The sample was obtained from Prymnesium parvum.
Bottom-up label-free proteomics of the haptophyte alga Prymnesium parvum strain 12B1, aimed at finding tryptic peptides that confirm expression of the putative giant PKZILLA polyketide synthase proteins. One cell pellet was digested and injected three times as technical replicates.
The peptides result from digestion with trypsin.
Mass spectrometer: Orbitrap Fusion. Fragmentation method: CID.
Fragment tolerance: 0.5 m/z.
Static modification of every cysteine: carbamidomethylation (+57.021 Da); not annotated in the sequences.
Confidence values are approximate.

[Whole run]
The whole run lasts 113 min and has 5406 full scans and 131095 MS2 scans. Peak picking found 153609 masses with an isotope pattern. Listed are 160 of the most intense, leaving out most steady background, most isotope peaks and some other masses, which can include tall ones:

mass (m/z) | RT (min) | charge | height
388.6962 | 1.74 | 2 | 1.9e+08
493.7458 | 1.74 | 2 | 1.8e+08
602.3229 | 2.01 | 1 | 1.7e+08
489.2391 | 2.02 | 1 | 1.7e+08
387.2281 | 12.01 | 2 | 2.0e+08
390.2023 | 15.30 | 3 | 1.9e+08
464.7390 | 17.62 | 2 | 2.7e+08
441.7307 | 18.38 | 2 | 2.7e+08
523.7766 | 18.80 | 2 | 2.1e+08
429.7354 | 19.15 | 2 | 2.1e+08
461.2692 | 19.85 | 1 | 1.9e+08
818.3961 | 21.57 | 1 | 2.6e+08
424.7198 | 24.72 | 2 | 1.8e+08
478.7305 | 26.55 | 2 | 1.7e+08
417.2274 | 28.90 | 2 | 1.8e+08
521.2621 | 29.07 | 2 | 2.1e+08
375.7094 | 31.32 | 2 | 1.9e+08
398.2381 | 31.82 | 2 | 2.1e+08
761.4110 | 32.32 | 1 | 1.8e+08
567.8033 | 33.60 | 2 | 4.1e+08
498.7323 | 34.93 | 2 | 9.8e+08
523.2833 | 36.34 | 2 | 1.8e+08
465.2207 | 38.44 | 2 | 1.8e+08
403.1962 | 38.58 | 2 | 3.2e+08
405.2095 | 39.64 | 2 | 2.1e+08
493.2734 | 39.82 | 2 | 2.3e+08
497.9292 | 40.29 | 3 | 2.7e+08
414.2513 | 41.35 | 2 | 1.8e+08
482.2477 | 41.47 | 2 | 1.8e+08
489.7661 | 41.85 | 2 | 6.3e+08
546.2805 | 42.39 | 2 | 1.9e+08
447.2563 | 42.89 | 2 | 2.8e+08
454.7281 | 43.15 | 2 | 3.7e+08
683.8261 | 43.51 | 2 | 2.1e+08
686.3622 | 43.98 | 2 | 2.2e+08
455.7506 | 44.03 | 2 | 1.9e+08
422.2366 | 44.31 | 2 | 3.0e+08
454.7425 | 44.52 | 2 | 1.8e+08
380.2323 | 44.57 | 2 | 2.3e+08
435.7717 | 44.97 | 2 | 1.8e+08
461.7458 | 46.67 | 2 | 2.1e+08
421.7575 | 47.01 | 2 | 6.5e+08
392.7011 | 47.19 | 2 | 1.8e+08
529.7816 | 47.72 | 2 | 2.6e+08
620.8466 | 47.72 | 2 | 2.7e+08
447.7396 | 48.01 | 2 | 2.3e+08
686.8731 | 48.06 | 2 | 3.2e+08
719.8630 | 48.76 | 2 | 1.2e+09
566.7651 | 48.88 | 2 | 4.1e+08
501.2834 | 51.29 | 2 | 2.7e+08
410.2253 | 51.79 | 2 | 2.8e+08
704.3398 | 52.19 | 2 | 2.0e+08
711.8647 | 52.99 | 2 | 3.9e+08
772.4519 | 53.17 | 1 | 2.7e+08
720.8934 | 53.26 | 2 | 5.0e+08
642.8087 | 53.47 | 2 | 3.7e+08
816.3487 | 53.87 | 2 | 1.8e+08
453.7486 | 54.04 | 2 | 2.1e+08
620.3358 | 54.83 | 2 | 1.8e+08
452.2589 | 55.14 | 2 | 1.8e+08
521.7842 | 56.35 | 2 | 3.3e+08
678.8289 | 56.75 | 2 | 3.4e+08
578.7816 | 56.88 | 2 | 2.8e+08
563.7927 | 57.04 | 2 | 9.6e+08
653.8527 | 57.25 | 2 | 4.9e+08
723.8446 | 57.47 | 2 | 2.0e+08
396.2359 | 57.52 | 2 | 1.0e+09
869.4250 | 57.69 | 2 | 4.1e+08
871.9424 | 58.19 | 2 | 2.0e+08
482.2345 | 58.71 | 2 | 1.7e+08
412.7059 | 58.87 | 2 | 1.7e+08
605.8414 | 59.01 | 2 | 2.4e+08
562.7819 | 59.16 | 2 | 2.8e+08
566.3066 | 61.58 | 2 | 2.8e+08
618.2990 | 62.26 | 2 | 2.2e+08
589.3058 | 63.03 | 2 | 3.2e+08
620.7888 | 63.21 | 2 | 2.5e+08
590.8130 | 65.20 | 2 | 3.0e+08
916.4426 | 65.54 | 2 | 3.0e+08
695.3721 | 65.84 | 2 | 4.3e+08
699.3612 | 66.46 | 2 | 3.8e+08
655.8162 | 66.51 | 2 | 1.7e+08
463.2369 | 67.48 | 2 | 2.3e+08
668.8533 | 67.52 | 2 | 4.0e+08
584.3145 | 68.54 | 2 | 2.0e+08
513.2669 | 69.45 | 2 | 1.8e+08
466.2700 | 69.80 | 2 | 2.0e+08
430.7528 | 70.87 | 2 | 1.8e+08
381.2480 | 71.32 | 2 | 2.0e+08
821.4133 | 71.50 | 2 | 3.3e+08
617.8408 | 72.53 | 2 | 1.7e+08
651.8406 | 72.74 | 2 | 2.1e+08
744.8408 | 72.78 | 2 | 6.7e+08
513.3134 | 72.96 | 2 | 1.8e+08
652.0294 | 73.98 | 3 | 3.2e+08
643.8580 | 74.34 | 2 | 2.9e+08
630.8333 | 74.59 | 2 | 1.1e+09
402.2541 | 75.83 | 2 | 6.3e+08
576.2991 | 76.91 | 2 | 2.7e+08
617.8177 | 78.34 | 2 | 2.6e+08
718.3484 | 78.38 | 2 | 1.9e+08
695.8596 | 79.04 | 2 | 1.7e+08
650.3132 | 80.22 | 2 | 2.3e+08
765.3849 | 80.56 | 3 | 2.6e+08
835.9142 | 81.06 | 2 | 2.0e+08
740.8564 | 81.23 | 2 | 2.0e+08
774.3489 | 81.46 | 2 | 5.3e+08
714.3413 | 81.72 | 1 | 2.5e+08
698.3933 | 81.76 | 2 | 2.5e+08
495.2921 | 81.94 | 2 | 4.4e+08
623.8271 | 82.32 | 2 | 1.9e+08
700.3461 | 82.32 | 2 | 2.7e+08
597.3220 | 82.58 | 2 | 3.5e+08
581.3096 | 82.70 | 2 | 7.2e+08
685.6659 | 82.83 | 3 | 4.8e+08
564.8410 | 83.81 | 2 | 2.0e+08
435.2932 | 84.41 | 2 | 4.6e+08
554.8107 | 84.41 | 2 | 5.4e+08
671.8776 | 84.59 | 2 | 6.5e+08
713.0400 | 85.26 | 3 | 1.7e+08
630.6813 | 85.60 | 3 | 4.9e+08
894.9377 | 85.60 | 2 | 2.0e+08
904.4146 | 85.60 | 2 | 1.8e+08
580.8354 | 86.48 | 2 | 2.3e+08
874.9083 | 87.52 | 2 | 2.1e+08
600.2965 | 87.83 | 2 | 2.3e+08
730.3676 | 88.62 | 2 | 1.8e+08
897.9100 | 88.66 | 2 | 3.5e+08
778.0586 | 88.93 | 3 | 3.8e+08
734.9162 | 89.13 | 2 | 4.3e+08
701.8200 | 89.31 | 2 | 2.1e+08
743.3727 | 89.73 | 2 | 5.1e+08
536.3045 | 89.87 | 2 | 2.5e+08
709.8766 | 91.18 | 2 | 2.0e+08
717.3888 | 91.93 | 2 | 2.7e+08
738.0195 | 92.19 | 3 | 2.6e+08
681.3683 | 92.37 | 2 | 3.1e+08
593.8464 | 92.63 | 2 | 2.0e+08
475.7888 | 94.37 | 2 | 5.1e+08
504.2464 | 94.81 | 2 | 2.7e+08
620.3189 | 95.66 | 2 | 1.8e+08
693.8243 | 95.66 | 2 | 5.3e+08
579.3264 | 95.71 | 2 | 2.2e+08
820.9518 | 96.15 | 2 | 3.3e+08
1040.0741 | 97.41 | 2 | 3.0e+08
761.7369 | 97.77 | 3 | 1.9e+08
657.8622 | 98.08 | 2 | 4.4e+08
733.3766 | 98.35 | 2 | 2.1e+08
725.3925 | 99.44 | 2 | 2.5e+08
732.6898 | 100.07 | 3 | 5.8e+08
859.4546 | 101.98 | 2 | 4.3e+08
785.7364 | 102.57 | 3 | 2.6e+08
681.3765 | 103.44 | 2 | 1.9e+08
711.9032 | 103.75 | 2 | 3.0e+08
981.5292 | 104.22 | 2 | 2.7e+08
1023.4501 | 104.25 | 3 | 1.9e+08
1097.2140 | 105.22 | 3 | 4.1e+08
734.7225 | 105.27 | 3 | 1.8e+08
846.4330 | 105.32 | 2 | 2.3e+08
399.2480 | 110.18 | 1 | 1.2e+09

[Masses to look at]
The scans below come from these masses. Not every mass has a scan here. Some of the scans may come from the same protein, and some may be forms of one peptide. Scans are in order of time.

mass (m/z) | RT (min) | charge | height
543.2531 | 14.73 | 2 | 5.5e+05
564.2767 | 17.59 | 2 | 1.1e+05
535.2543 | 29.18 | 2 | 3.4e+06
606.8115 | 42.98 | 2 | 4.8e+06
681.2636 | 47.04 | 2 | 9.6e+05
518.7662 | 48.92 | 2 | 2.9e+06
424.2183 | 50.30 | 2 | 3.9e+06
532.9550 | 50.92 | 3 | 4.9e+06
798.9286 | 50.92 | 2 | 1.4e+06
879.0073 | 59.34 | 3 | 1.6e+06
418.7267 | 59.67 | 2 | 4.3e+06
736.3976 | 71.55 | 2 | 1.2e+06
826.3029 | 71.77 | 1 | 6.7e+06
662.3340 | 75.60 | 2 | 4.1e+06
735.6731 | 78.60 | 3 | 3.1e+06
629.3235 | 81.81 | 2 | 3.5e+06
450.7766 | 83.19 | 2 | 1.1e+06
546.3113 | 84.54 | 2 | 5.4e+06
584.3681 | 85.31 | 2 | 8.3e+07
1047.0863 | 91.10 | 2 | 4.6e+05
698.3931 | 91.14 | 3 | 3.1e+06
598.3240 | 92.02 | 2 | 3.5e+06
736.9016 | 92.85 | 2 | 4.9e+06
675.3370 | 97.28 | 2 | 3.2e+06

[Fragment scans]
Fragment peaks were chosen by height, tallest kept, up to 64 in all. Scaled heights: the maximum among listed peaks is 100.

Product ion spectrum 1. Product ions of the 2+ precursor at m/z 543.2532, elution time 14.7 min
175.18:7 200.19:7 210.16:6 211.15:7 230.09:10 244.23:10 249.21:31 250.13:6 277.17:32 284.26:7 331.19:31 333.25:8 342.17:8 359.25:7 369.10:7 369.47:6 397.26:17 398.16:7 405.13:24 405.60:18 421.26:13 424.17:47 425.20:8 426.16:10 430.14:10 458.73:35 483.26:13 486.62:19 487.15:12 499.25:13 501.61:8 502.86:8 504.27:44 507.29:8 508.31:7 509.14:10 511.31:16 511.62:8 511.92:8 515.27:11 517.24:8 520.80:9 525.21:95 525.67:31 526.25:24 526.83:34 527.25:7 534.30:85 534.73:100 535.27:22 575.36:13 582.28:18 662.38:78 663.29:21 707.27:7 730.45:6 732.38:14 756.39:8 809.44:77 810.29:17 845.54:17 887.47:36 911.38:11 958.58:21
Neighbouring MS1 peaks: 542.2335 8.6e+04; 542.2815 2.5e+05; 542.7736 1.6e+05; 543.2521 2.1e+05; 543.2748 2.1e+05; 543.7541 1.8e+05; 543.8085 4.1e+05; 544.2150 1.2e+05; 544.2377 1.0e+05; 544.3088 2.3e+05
Candidate: IYM(ox)SANSGAR (high, 99%)
Identified fragments: y1 = 175.18, a2 = 249.21, b2 = 277.17, y8++ = 405.13, b3 = 424.17, b3 13C = 425.20, a4 = 483.26, y5 = 504.27, b4 = 511.31, p-H2O++ = 534.73, y6 = 575.36, b5 = 582.28, y7 = 662.38, y7 13C = 663.29, y8 = 809.44, y8 13C = 810.29, b9 = 911.38

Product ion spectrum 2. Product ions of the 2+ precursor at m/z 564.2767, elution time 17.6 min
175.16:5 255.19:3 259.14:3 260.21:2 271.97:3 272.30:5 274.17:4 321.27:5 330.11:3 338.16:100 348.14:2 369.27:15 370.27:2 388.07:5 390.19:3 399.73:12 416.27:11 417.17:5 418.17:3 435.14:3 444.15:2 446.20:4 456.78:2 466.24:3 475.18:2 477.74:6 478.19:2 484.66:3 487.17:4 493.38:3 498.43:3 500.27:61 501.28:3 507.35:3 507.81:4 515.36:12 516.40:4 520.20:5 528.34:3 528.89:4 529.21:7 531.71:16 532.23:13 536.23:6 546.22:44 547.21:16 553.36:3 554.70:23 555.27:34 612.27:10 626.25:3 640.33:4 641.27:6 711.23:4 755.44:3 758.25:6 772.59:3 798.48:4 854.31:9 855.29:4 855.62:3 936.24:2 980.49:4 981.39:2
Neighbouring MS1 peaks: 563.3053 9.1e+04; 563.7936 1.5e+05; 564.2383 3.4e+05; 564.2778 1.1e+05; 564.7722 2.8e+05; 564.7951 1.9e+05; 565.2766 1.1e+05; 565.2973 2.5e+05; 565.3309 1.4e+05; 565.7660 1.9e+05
Candidate: TAAGAEAGEPPR at M+1 (high, 99%)
Identified fragments: y1 = 175.16, y2-NH3 = 255.19, y2 = 272.30, y3 = 369.27, y3 13C = 370.27, y4 = 498.43, p-H2O++ = 554.70, y6 = 626.25, y7 = 755.44, b9 = 758.25

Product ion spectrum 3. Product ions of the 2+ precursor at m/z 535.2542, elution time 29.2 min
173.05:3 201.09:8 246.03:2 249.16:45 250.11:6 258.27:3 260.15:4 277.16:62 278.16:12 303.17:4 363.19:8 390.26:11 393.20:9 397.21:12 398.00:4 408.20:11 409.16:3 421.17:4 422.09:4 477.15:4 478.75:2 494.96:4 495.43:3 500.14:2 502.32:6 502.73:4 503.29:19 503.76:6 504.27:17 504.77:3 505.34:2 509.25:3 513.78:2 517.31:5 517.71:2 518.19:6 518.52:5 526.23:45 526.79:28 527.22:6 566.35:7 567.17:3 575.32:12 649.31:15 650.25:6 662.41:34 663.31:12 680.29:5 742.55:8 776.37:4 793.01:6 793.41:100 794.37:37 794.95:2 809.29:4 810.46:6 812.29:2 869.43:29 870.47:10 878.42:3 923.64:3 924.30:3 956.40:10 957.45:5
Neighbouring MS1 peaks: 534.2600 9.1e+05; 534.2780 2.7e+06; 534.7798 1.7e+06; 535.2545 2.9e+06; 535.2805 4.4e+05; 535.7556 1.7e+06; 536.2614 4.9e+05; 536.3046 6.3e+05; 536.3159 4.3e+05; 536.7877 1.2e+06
Against scan 1, the neutral mass is about 16.00 Da lighter. Shared peaks include that scan's b2, y5, y6 and y7. Shifted by that mass, divided by the ion's charge: scan 1's b3 to 408.20, b5 to 566.35, y8 to 793.41, y8++ to 397.21.
Candidate: IYMSANSGAR (high, 99%)
Identified fragments: a2 = 249.16, b2 = 277.16, y3 = 303.17, y4 = 390.26, y8++ = 397.21, b3 = 408.20, b3 13C = 409.16, b4-H2O = 477.15, y9++ = 478.75, y5 = 504.27, p-H2O++ = 526.23, b5 = 566.35, b5 13C = 567.17, y6 = 575.32, y7 = 662.41, b6 = 680.29, y8-NH3 = 776.37, y8 = 793.41, y8 13C = 794.37, b9-NH3 = 878.42, y9 = 956.40, y9 13C = 957.45

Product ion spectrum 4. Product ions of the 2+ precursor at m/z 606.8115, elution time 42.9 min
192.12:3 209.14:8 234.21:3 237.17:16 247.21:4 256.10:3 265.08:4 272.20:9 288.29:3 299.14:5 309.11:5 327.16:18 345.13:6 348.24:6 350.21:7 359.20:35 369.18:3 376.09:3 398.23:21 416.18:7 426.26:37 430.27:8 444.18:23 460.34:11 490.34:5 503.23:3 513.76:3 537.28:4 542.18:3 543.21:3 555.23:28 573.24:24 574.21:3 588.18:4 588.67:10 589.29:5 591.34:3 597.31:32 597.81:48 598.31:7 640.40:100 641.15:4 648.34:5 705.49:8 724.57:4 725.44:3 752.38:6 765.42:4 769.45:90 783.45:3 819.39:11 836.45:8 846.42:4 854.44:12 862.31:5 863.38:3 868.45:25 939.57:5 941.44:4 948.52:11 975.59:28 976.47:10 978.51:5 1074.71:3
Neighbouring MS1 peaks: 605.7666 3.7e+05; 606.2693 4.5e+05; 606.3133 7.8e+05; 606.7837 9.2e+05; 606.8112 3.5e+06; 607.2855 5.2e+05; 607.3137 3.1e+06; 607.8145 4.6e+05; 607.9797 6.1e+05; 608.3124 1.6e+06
Candidate: EGSAVEPLASPR (high, 99%)
Identified fragments: b3-H2O = 256.10, y2 = 272.20, b4-H2O = 327.16, b4 = 345.13, y3 = 359.20, a5 = 416.18, b5-H2O = 426.26, y4 = 430.27, b5 = 444.18, y10++ = 513.76, b6-H2O = 555.23, b6 = 573.24, b6 13C = 574.21, p-H2O++ = 597.81, y6 = 640.40, y7-NH3 = 752.38, b8-H2O = 765.42, y7 = 769.45, b8 = 783.45, b9-H2O = 836.45, b9 = 854.44, y8 = 868.45, y9 = 939.57, b10 = 941.44

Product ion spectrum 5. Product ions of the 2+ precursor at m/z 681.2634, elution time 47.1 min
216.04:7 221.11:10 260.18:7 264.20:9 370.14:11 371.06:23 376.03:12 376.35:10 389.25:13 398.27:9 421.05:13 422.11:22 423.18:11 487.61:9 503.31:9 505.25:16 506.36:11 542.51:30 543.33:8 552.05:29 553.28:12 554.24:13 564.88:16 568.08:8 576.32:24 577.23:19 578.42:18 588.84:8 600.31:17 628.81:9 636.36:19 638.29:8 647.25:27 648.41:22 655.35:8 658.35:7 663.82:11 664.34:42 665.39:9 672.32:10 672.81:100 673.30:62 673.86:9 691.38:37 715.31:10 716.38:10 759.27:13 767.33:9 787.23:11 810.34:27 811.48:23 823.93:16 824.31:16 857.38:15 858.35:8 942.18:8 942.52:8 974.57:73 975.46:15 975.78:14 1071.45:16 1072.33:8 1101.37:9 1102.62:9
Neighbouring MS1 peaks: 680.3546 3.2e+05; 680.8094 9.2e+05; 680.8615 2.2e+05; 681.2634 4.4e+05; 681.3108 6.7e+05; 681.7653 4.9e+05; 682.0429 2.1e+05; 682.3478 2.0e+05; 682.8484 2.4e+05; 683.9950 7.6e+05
Candidate: CMEMYAAENSR (high, 99%)
Identified fragments: a2 = 264.20, y3 = 376.03, b3 = 421.05, y4 = 505.25, b4 = 552.05, y5 = 576.32, y6 = 647.25, p-H2O++ = 672.32, b5 = 715.31, y7 = 810.34, b7 = 857.38, b7 13C = 858.35

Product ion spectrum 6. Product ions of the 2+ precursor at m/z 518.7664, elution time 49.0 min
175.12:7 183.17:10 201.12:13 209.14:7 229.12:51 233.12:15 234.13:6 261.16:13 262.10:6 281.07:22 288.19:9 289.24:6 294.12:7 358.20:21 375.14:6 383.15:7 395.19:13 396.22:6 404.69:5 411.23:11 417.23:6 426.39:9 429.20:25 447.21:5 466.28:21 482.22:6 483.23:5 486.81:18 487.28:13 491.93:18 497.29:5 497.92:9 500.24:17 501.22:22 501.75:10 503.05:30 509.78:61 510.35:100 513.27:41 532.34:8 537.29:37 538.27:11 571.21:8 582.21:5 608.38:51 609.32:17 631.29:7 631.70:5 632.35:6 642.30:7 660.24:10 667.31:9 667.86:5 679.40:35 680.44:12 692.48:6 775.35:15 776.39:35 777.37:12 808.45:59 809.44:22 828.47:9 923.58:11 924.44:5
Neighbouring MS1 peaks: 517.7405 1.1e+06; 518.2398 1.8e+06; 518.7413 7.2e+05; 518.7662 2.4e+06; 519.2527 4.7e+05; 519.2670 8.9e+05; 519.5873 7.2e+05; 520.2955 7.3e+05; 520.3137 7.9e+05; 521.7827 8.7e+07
Candidate: LDEAAAATFK (high, 99%)
Identified fragments: a2 = 201.12, b2 = 229.12, y2 = 294.12, b3 = 358.20, y3 = 395.19, y8++ = 404.69, b4-H2O = 411.23, b4 = 429.20, y4 = 466.28, b5-H2O = 482.22, b5 = 500.24, p-H2O++ = 509.78, y5 = 537.29, y5 13C = 538.27, b6 = 571.21, y6 = 608.38, y6 13C = 609.32, b7 = 642.30, y7 = 679.40, y7 13C = 680.44, y8 = 808.45, y8 13C = 809.44, y9 = 923.58, y9 13C = 924.44

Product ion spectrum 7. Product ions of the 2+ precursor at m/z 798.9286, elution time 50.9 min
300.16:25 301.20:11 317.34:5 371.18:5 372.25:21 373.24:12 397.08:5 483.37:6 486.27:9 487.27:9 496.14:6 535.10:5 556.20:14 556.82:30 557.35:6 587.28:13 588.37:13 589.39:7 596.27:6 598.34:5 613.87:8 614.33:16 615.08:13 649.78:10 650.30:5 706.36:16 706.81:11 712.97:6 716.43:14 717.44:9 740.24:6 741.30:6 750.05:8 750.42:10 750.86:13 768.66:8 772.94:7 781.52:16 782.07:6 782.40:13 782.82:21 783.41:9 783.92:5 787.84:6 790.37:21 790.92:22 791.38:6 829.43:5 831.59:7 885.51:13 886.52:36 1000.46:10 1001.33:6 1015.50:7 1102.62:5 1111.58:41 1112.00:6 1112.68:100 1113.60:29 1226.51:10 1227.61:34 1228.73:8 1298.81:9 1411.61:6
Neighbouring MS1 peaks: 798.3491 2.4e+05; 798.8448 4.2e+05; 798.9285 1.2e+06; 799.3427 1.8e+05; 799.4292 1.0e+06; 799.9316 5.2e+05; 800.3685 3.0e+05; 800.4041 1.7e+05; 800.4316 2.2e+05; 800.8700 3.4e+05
Candidate: SVLADPANLESKPQK (high, 99%)
Identified fragments: b3 = 300.16, b4 = 371.18, y3 = 372.25, y4-NH3 = 483.37, b5 = 486.27, y10++ = 556.20, y5 = 587.28, y11++ = 613.87, y12++ = 649.78, y13++ = 706.36, y6 = 716.43, b8-H2O = 750.42, y7 = 829.43, y10 = 1111.58, y11 = 1226.51

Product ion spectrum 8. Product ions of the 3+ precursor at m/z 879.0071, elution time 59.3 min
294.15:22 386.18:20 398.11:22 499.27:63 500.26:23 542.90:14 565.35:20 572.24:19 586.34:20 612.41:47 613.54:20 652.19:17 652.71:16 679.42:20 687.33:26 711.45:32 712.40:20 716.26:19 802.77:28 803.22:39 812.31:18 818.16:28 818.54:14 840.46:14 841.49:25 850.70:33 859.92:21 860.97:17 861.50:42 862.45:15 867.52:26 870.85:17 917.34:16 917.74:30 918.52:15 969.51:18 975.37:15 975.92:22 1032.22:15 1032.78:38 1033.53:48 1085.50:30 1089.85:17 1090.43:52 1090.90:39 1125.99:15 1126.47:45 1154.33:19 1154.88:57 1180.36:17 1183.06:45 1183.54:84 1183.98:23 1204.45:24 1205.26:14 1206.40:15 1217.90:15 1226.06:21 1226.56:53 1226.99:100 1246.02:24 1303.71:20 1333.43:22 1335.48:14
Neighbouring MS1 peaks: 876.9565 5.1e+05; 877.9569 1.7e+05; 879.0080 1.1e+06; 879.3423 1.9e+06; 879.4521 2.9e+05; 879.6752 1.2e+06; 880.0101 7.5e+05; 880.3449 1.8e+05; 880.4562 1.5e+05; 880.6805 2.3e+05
Candidate: SPSGGADDDDDGDESMDEEVLTHNK (high, 99%)
Identified fragments: b5 = 386.18, y4 = 499.27, y4 13C = 500.26, y9++ = 542.90, b7 = 572.24, y5 = 612.41, y5 13C = 613.54, b8 = 687.33, y6 = 711.45, y12++ = 716.26, y7 = 840.46, y15++ = 859.92, b10 = 917.34, y16++ = 917.74, y8 = 969.51, y18++ = 1032.78, y19++ = 1089.85, y21++ = 1154.33, b13 = 1204.45, b13 13C = 1205.26, y23++ = 1226.06, b14 = 1333.43

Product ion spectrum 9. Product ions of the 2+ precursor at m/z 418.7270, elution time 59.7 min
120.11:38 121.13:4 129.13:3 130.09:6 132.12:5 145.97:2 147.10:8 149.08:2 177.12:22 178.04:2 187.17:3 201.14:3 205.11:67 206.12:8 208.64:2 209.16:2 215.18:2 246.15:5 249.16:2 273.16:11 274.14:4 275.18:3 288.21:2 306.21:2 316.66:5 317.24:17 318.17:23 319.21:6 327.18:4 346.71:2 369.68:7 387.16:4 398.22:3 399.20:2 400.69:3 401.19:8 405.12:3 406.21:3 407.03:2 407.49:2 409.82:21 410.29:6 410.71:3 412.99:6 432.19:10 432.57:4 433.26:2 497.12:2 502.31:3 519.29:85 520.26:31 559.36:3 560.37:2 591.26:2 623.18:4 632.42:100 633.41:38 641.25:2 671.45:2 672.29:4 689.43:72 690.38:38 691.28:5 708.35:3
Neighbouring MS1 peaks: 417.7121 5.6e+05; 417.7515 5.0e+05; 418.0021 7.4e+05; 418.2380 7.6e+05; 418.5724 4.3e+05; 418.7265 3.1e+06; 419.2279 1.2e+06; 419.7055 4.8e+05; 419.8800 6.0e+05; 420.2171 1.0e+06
Candidate: FGLSDAVK (high, 99%)
Identified fragments: y1-H2O = 129.13, y1-NH3 = 130.09, y1 = 147.10, a2 = 177.12, b2-H2O = 187.17, b2 = 205.11, y2 = 246.15, y3 = 317.24, b3 = 318.17, b4-H2O = 387.16, p-H2O++ = 409.82, y4 = 432.19, y5 = 519.29, b6 = 591.26, y6 = 632.42, y6 13C = 633.41, y7 = 689.43

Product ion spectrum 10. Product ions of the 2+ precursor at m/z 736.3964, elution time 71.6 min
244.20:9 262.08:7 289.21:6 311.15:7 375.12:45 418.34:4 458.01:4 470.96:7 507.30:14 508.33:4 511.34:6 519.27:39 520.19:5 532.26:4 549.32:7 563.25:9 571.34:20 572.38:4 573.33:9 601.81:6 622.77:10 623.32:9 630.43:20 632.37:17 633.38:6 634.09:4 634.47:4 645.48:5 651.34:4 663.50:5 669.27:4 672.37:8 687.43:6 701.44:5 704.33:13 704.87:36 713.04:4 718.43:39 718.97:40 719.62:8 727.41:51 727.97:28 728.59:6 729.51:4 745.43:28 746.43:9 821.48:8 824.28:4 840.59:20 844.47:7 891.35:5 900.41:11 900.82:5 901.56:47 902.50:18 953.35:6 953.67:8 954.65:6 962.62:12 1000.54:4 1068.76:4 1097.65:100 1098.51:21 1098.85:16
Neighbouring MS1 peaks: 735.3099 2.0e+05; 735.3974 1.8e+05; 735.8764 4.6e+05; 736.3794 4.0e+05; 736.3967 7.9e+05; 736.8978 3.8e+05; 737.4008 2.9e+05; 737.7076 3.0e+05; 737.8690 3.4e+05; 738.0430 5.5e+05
Candidate: LGGM(ox)PVGVIITENR (high, 99%)
Identified fragments: y2 = 289.21, b4 = 375.12, y3 = 418.34, y4 = 519.27, y4 13C = 520.19, y10++ = 549.32, b6 = 571.34, b6 13C = 572.38, y11++ = 622.77, y5 = 632.37, y5 13C = 633.38, y12++ = 651.34, y6 = 745.43, y6 13C = 746.43, b9 = 840.59, y7 = 844.47, y8 = 901.56, y8 13C = 902.50, b10 = 953.67, b10 13C = 954.65, y9 = 1000.54, y10 = 1097.65, y10 13C = 1098.51

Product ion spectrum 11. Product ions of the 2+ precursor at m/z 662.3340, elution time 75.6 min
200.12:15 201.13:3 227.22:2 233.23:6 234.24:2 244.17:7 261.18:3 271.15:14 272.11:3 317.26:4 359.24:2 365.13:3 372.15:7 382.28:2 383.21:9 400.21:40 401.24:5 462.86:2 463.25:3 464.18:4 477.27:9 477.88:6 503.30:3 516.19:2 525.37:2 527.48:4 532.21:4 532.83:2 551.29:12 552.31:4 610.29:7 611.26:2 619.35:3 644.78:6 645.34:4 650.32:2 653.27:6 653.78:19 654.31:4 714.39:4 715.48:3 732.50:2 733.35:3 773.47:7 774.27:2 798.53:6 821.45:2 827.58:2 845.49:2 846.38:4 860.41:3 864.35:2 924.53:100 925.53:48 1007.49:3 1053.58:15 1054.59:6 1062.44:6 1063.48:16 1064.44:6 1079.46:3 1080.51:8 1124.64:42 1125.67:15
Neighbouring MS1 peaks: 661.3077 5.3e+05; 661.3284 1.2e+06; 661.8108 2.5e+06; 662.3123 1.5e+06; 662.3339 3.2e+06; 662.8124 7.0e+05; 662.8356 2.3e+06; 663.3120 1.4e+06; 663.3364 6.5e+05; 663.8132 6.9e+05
Candidate: AQAEPLYSFAAR (high, 99%)
Identified fragments: b2 = 200.12, b3 = 271.15, y3 = 317.26, a4 = 372.15, b4-H2O = 382.28, b4-NH3 = 383.21, b4 = 400.21, b4 13C = 401.24, y4 = 464.18, y9++ = 527.48, y5 = 551.29, y5 13C = 552.31, b6 = 610.29, b6 13C = 611.26, y6 = 714.39, b7 = 773.47, b8 = 860.41, y8 = 924.53, y8 13C = 925.53, b9 = 1007.49, y9 = 1053.58, y9 13C = 1054.59, y10 = 1124.64, y10 13C = 1125.67

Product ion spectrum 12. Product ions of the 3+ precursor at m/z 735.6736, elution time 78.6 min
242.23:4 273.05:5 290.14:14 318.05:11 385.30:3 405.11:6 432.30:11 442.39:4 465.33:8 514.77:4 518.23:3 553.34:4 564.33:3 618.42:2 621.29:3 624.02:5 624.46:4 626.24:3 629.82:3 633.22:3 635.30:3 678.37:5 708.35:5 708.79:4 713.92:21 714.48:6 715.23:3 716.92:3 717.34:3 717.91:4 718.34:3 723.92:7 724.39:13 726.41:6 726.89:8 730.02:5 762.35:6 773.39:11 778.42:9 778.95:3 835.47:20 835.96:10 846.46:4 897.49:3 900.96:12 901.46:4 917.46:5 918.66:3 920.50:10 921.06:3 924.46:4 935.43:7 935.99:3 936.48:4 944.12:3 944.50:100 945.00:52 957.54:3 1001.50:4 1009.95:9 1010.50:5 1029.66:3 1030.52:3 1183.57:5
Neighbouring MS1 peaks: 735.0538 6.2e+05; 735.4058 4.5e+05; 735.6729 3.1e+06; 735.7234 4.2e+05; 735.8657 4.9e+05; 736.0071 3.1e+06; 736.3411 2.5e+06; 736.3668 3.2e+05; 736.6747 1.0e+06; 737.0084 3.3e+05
Candidate: WMSMNEANNVVRPEDVSAR (high, 99%)
Identified fragments: a2 = 290.14, b2 = 318.05, b3 = 405.11, y4 = 432.30, y8++ = 465.33, y9++ = 514.77, b4-H2O = 518.23, y10++ = 564.33, y11++ = 621.29, b5-NH3 = 633.22, y12++ = 678.37, y13++ = 713.92, b12++ = 716.92, y7 = 773.39, y14++ = 778.42, y15++ = 835.47, y16++ = 900.96, y17++ = 944.50, y18++ = 1009.95

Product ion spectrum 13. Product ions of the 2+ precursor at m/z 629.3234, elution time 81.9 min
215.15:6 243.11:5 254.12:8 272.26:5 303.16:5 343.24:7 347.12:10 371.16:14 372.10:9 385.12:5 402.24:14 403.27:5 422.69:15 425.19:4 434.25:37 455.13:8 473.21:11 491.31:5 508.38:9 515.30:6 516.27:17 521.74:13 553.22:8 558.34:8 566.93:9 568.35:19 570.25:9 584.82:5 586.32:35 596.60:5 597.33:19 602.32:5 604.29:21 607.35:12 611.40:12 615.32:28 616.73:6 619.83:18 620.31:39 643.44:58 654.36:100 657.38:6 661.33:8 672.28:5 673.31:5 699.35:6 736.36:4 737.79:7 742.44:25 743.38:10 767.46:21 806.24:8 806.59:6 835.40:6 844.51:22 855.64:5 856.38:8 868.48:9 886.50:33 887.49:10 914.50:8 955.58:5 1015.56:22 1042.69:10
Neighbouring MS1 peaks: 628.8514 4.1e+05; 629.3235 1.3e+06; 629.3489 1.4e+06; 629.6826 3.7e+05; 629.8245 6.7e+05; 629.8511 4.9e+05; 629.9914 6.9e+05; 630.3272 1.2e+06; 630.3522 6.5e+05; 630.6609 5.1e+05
Candidate: EIFTLGYSTAR (high, 99%)
Identified fragments: a2 = 215.15, b2 = 243.11, y3 = 347.12, y4 = 434.25, b4-H2O = 473.21, b4 = 491.31, y9++ = 508.38, b5-H2O = 586.32, y5 = 597.33, b5 = 604.29, p-H2O++ = 620.31, b6-H2O = 643.44, y6 = 654.36, b6 = 661.33, y7 = 767.46, y8 = 868.48, y9 = 1015.56

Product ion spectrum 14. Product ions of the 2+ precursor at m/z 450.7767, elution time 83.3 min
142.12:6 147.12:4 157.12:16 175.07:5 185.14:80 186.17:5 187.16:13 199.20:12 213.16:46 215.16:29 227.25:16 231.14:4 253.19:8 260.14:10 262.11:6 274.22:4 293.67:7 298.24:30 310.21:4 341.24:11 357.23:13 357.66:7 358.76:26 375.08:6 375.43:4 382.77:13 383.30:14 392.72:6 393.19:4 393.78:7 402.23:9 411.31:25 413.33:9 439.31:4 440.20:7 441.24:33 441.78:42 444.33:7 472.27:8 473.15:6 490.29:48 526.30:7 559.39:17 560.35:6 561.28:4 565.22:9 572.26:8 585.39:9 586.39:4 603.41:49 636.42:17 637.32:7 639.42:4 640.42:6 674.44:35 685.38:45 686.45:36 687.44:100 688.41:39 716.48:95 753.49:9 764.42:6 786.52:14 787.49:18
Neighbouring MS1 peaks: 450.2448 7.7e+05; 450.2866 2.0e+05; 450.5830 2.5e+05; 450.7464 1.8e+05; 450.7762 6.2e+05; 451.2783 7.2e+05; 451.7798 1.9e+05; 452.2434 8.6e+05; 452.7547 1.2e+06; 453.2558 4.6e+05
Candidate: LALLDISR (fairly high, 95%)
Identified fragments: a2 or y1-H2O = 157.12, y1 = 175.07, b2 = 185.14, y2 = 262.11, b3 = 298.24, y3-H2O = 357.23, y6++ = 358.76, a4 = 383.30, b4 = 411.31, p-H2O++ = 441.78, y4-H2O = 472.27, y4 = 490.29, b5 = 526.30, y5-H2O = 585.39, y5 = 603.41, b6 = 639.42, y6 = 716.48, y7 = 787.49

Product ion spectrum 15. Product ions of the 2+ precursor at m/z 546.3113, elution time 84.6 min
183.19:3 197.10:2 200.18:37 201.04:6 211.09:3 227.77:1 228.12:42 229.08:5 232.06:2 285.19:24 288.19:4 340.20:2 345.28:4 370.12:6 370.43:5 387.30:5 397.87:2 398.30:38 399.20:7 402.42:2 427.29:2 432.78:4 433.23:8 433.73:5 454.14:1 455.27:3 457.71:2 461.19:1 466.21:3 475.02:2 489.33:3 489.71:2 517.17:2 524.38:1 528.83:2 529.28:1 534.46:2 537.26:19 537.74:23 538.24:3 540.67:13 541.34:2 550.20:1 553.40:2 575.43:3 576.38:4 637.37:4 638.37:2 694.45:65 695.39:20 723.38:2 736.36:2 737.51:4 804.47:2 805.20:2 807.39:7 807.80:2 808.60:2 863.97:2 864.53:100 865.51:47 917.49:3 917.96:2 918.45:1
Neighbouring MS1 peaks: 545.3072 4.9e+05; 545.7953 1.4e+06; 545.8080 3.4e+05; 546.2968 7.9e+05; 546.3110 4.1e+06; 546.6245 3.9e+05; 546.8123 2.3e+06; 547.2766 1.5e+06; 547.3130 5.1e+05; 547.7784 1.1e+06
Candidate: NIGIGSYVLR (high, 99%)
Identified fragments: a2 = 200.18, b2-NH3 = 211.09, b2 = 228.12, b3 = 285.19, y2 = 288.19, y3 = 387.30, b4 = 398.30, b4 13C = 399.20, y8++ = 432.78, b5 = 455.27, y9++ = 489.33, p-H2O++ = 537.26, y5 = 637.37, y5 13C = 638.37, y6 = 694.45, y6 13C = 695.39, b8 = 804.47, y8 = 864.53, y8 13C = 865.51, b9 = 917.49

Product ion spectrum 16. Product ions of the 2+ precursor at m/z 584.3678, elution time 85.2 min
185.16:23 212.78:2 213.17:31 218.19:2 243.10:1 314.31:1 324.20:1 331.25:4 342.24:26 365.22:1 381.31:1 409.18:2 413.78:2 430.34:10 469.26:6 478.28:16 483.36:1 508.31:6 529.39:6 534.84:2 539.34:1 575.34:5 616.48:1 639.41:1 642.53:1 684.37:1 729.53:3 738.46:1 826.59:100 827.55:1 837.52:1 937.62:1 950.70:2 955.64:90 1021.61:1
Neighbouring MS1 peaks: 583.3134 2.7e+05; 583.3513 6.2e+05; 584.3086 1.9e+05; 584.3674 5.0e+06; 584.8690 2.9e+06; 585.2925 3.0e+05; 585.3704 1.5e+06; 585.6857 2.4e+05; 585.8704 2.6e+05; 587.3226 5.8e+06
Candidate: no reliable match

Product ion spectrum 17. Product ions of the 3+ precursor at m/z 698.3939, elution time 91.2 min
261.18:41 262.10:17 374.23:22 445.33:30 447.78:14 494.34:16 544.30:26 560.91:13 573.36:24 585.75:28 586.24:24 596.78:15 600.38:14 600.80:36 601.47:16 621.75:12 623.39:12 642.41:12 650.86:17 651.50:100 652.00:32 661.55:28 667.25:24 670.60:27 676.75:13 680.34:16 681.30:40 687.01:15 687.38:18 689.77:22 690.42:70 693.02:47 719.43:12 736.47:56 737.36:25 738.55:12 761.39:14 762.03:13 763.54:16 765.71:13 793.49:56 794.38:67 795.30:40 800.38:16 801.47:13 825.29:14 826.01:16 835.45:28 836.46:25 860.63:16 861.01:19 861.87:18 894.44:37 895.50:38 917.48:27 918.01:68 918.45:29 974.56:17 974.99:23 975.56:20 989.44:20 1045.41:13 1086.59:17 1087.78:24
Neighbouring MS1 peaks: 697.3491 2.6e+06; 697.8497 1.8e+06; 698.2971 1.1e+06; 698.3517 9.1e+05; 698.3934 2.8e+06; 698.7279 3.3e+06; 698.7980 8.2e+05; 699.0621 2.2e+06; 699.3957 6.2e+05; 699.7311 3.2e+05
Candidate: VIQHVDAPIILTGYQALNK (high, 99%)
Identified fragments: y2 = 261.18, y3 = 374.23, y4 = 445.33, y8++ = 447.78, y10++ = 560.91, y5 = 573.36, b11++ = 600.80, b12++ = 650.86, b13-H2O++ = 670.60, y6-NH3 = 719.43, y6 = 736.47, y6 13C = 737.36, b7 = 763.54, y7 = 793.49, b15++ = 825.29, b16++ or b8 = 860.63, y8 = 894.44, b10 = 1086.59

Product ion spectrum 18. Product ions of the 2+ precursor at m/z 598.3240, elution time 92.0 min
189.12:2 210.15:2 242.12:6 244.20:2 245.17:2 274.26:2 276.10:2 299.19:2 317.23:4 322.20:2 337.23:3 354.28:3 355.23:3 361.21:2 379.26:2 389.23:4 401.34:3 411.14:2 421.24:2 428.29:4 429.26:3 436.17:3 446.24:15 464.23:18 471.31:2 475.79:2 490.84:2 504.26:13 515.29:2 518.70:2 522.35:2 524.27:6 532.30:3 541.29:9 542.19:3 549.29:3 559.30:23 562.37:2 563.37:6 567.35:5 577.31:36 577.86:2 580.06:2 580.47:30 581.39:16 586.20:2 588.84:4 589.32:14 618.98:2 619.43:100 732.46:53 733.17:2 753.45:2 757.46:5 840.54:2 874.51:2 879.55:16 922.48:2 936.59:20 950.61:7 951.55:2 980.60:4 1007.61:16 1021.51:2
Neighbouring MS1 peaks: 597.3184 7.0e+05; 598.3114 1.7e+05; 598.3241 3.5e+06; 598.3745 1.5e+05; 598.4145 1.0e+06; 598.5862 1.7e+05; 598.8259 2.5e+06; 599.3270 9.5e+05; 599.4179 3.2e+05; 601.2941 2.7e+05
Candidate: TSAGFLPTFVR (high, 99%)
Identified fragments: b2 = 189.12, b3-H2O = 242.12, y2 = 274.26, b4-H2O = 299.19, b4 = 317.23, b5-H2O = 446.24, b5 = 464.23, y9++ or y4-H2O = 504.26, y4 = 522.35, b6-H2O = 559.30, b6 = 577.31, p-H2O++ = 589.32, y5 = 619.43, y6 = 732.46, b8-H2O = 757.46, y7 = 879.55, b9 = 922.48, y8 = 936.59, y9 = 1007.61, b10 = 1021.51

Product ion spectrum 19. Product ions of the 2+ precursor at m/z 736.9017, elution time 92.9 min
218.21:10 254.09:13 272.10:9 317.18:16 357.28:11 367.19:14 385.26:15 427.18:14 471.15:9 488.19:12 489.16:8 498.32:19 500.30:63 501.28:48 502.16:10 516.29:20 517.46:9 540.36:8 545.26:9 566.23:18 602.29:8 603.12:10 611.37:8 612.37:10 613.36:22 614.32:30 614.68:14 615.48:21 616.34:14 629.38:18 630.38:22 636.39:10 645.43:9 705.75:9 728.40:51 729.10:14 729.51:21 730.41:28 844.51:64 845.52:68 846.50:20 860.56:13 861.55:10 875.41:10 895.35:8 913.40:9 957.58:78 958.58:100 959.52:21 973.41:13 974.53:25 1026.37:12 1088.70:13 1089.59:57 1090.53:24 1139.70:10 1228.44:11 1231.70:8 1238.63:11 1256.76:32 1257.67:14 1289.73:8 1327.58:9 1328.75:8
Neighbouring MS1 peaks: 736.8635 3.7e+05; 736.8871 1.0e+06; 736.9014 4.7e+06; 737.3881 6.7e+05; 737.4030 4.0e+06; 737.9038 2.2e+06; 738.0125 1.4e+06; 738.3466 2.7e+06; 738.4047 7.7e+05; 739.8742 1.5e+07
Candidate: LASLMLDDPSLVAK (high, 99%)
Identified fragments: y2 = 218.21, b3-H2O = 254.09, b3 = 272.10, y3 = 317.18, a4 = 357.28, b4-H2O = 367.19, b4 = 385.26, b5-H2O = 498.32, y5-NH3 = 500.30, b5 = 516.29, b6-H2O = 611.37, y6 = 614.32, b6 = 629.38, y8 = 844.51, y9 = 957.58, y10 = 1088.70

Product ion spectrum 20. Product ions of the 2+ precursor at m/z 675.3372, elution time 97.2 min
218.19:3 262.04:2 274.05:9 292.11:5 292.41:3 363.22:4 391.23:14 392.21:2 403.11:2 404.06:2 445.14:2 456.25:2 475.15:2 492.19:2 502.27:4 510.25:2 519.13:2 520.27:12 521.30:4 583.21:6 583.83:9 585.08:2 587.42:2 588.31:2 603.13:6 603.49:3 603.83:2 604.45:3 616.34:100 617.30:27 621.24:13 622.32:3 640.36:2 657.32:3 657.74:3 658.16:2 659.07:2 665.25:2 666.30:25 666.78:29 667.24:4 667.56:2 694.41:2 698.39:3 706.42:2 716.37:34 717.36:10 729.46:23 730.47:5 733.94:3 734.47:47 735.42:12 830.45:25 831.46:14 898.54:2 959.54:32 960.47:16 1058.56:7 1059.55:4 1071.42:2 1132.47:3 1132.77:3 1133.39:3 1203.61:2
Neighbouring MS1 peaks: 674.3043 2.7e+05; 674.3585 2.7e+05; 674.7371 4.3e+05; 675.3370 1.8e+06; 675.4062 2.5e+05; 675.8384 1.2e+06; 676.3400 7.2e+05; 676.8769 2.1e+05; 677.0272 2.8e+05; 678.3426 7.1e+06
Candidate: GSFVETLPDWAK (high, 99%)
Identified fragments: y2 = 218.19, b3-H2O = 274.05, b3 = 292.11, a4 = 363.22, b4 = 391.23, b4 13C = 392.21, a5 = 492.19, b5 = 520.27, b5 13C = 521.30, y5 = 616.34, y5 13C = 617.30, b6 = 621.24, b6 13C = 622.32, p-H2O++ = 666.30, a7 = 706.42, b7-H2O = 716.37, b7-H2O 13C = 717.36, y6 = 729.46, y6 13C = 730.47, b7 = 734.47, b7 13C = 735.42, y7 = 830.45, b8 = 831.46, y8 = 959.54, y8 13C = 960.47, y9 = 1058.56, y9 13C = 1059.55, b10 = 1132.47, b11 = 1203.61

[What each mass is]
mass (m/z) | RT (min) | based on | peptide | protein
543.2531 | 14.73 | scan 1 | IYM(ox)SANSGAR | Acetyl-CoA carboxylase (A0AB34K683)
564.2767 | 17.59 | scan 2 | TAAGAEAGEPPR at M+1 | Poly A polymerase head domain-containing protein (A0AB34K2J7)
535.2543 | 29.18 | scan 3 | IYMSANSGAR | Acetyl-CoA carboxylase (A0AB34K683)
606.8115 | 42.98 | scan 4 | EGSAVEPLASPR | Acetyl-CoA carboxylase (A0AB34K683)
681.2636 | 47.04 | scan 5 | CMEMYAAENSR | Acetyl-CoA carboxylase (A0AB34K683)
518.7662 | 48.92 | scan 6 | LDEAAAATFK | Acetyl-CoA carboxylase (A0AB34K683)
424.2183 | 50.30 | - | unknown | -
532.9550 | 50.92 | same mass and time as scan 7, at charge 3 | SVLADPANLESKPQK | Acetyl-CoA carboxylase (A0AB34K683)
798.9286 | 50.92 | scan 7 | SVLADPANLESKPQK | Acetyl-CoA carboxylase (A0AB34K683)
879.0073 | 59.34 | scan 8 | SPSGGADDDDDGDESMDEEVLTHNK | Acetyl-CoA carboxylase (A0AB34K683)
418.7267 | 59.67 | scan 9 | FGLSDAVK | Acetyl-CoA carboxylase (A0AB34K683)
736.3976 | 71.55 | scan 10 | LGGM(ox)PVGVIITENR | Acetyl-CoA carboxylase (A0AB34K683)
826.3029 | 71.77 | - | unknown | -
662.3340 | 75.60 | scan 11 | AQAEPLYSFAAR | Acetyl-CoA carboxylase (A0AB34K683)
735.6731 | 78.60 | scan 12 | WMSMNEANNVVRPEDVSAR | Acetyl-CoA carboxylase (A0AB34K683)
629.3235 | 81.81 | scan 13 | EIFTLGYSTAR | Acetyl-CoA carboxylase (A0AB34K683)
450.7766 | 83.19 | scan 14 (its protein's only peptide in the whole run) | LALLDISR | Distal membrane arm assembly complex 2-like protein (A0AB34JYZ6) (rests on one peptide)
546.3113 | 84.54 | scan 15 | NIGIGSYVLR | Acetyl-CoA carboxylase (A0AB34K683)
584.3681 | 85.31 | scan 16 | unknown | -
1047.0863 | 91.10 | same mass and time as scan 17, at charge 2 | VIQHVDAPIILTGYQALNK | Acetyl-CoA carboxylase (A0AB34K683)
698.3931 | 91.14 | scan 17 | VIQHVDAPIILTGYQALNK | Acetyl-CoA carboxylase (A0AB34K683)
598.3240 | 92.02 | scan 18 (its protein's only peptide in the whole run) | TSAGFLPTFVR | Uncharacterized protein (A0AB34JKY6) (rests on one peptide)
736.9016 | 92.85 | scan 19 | LASLMLDDPSLVAK | Acetyl-CoA carboxylase (A0AB34K683)
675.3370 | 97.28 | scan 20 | GSFVETLPDWAK | Acetyl-CoA carboxylase (A0AB34K683)

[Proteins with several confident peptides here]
- Scans 1, 3, 4, 5, 6, 7, 8, 9, 10, 11, 12, 13, 15, 17, 19 and 20: 15 peptides of Acetyl-CoA carboxylase (AB1Y20_000719, A0AB34K683). These scans cover residues 715-728, 841-862, 1513-1524, 1588-1605, 1649-1673, 1705-1725, 1730-1748, 1844-1855, 1864-1877, 1882-1896, 1991-2001 and 2033-2051 of its 2154 residues.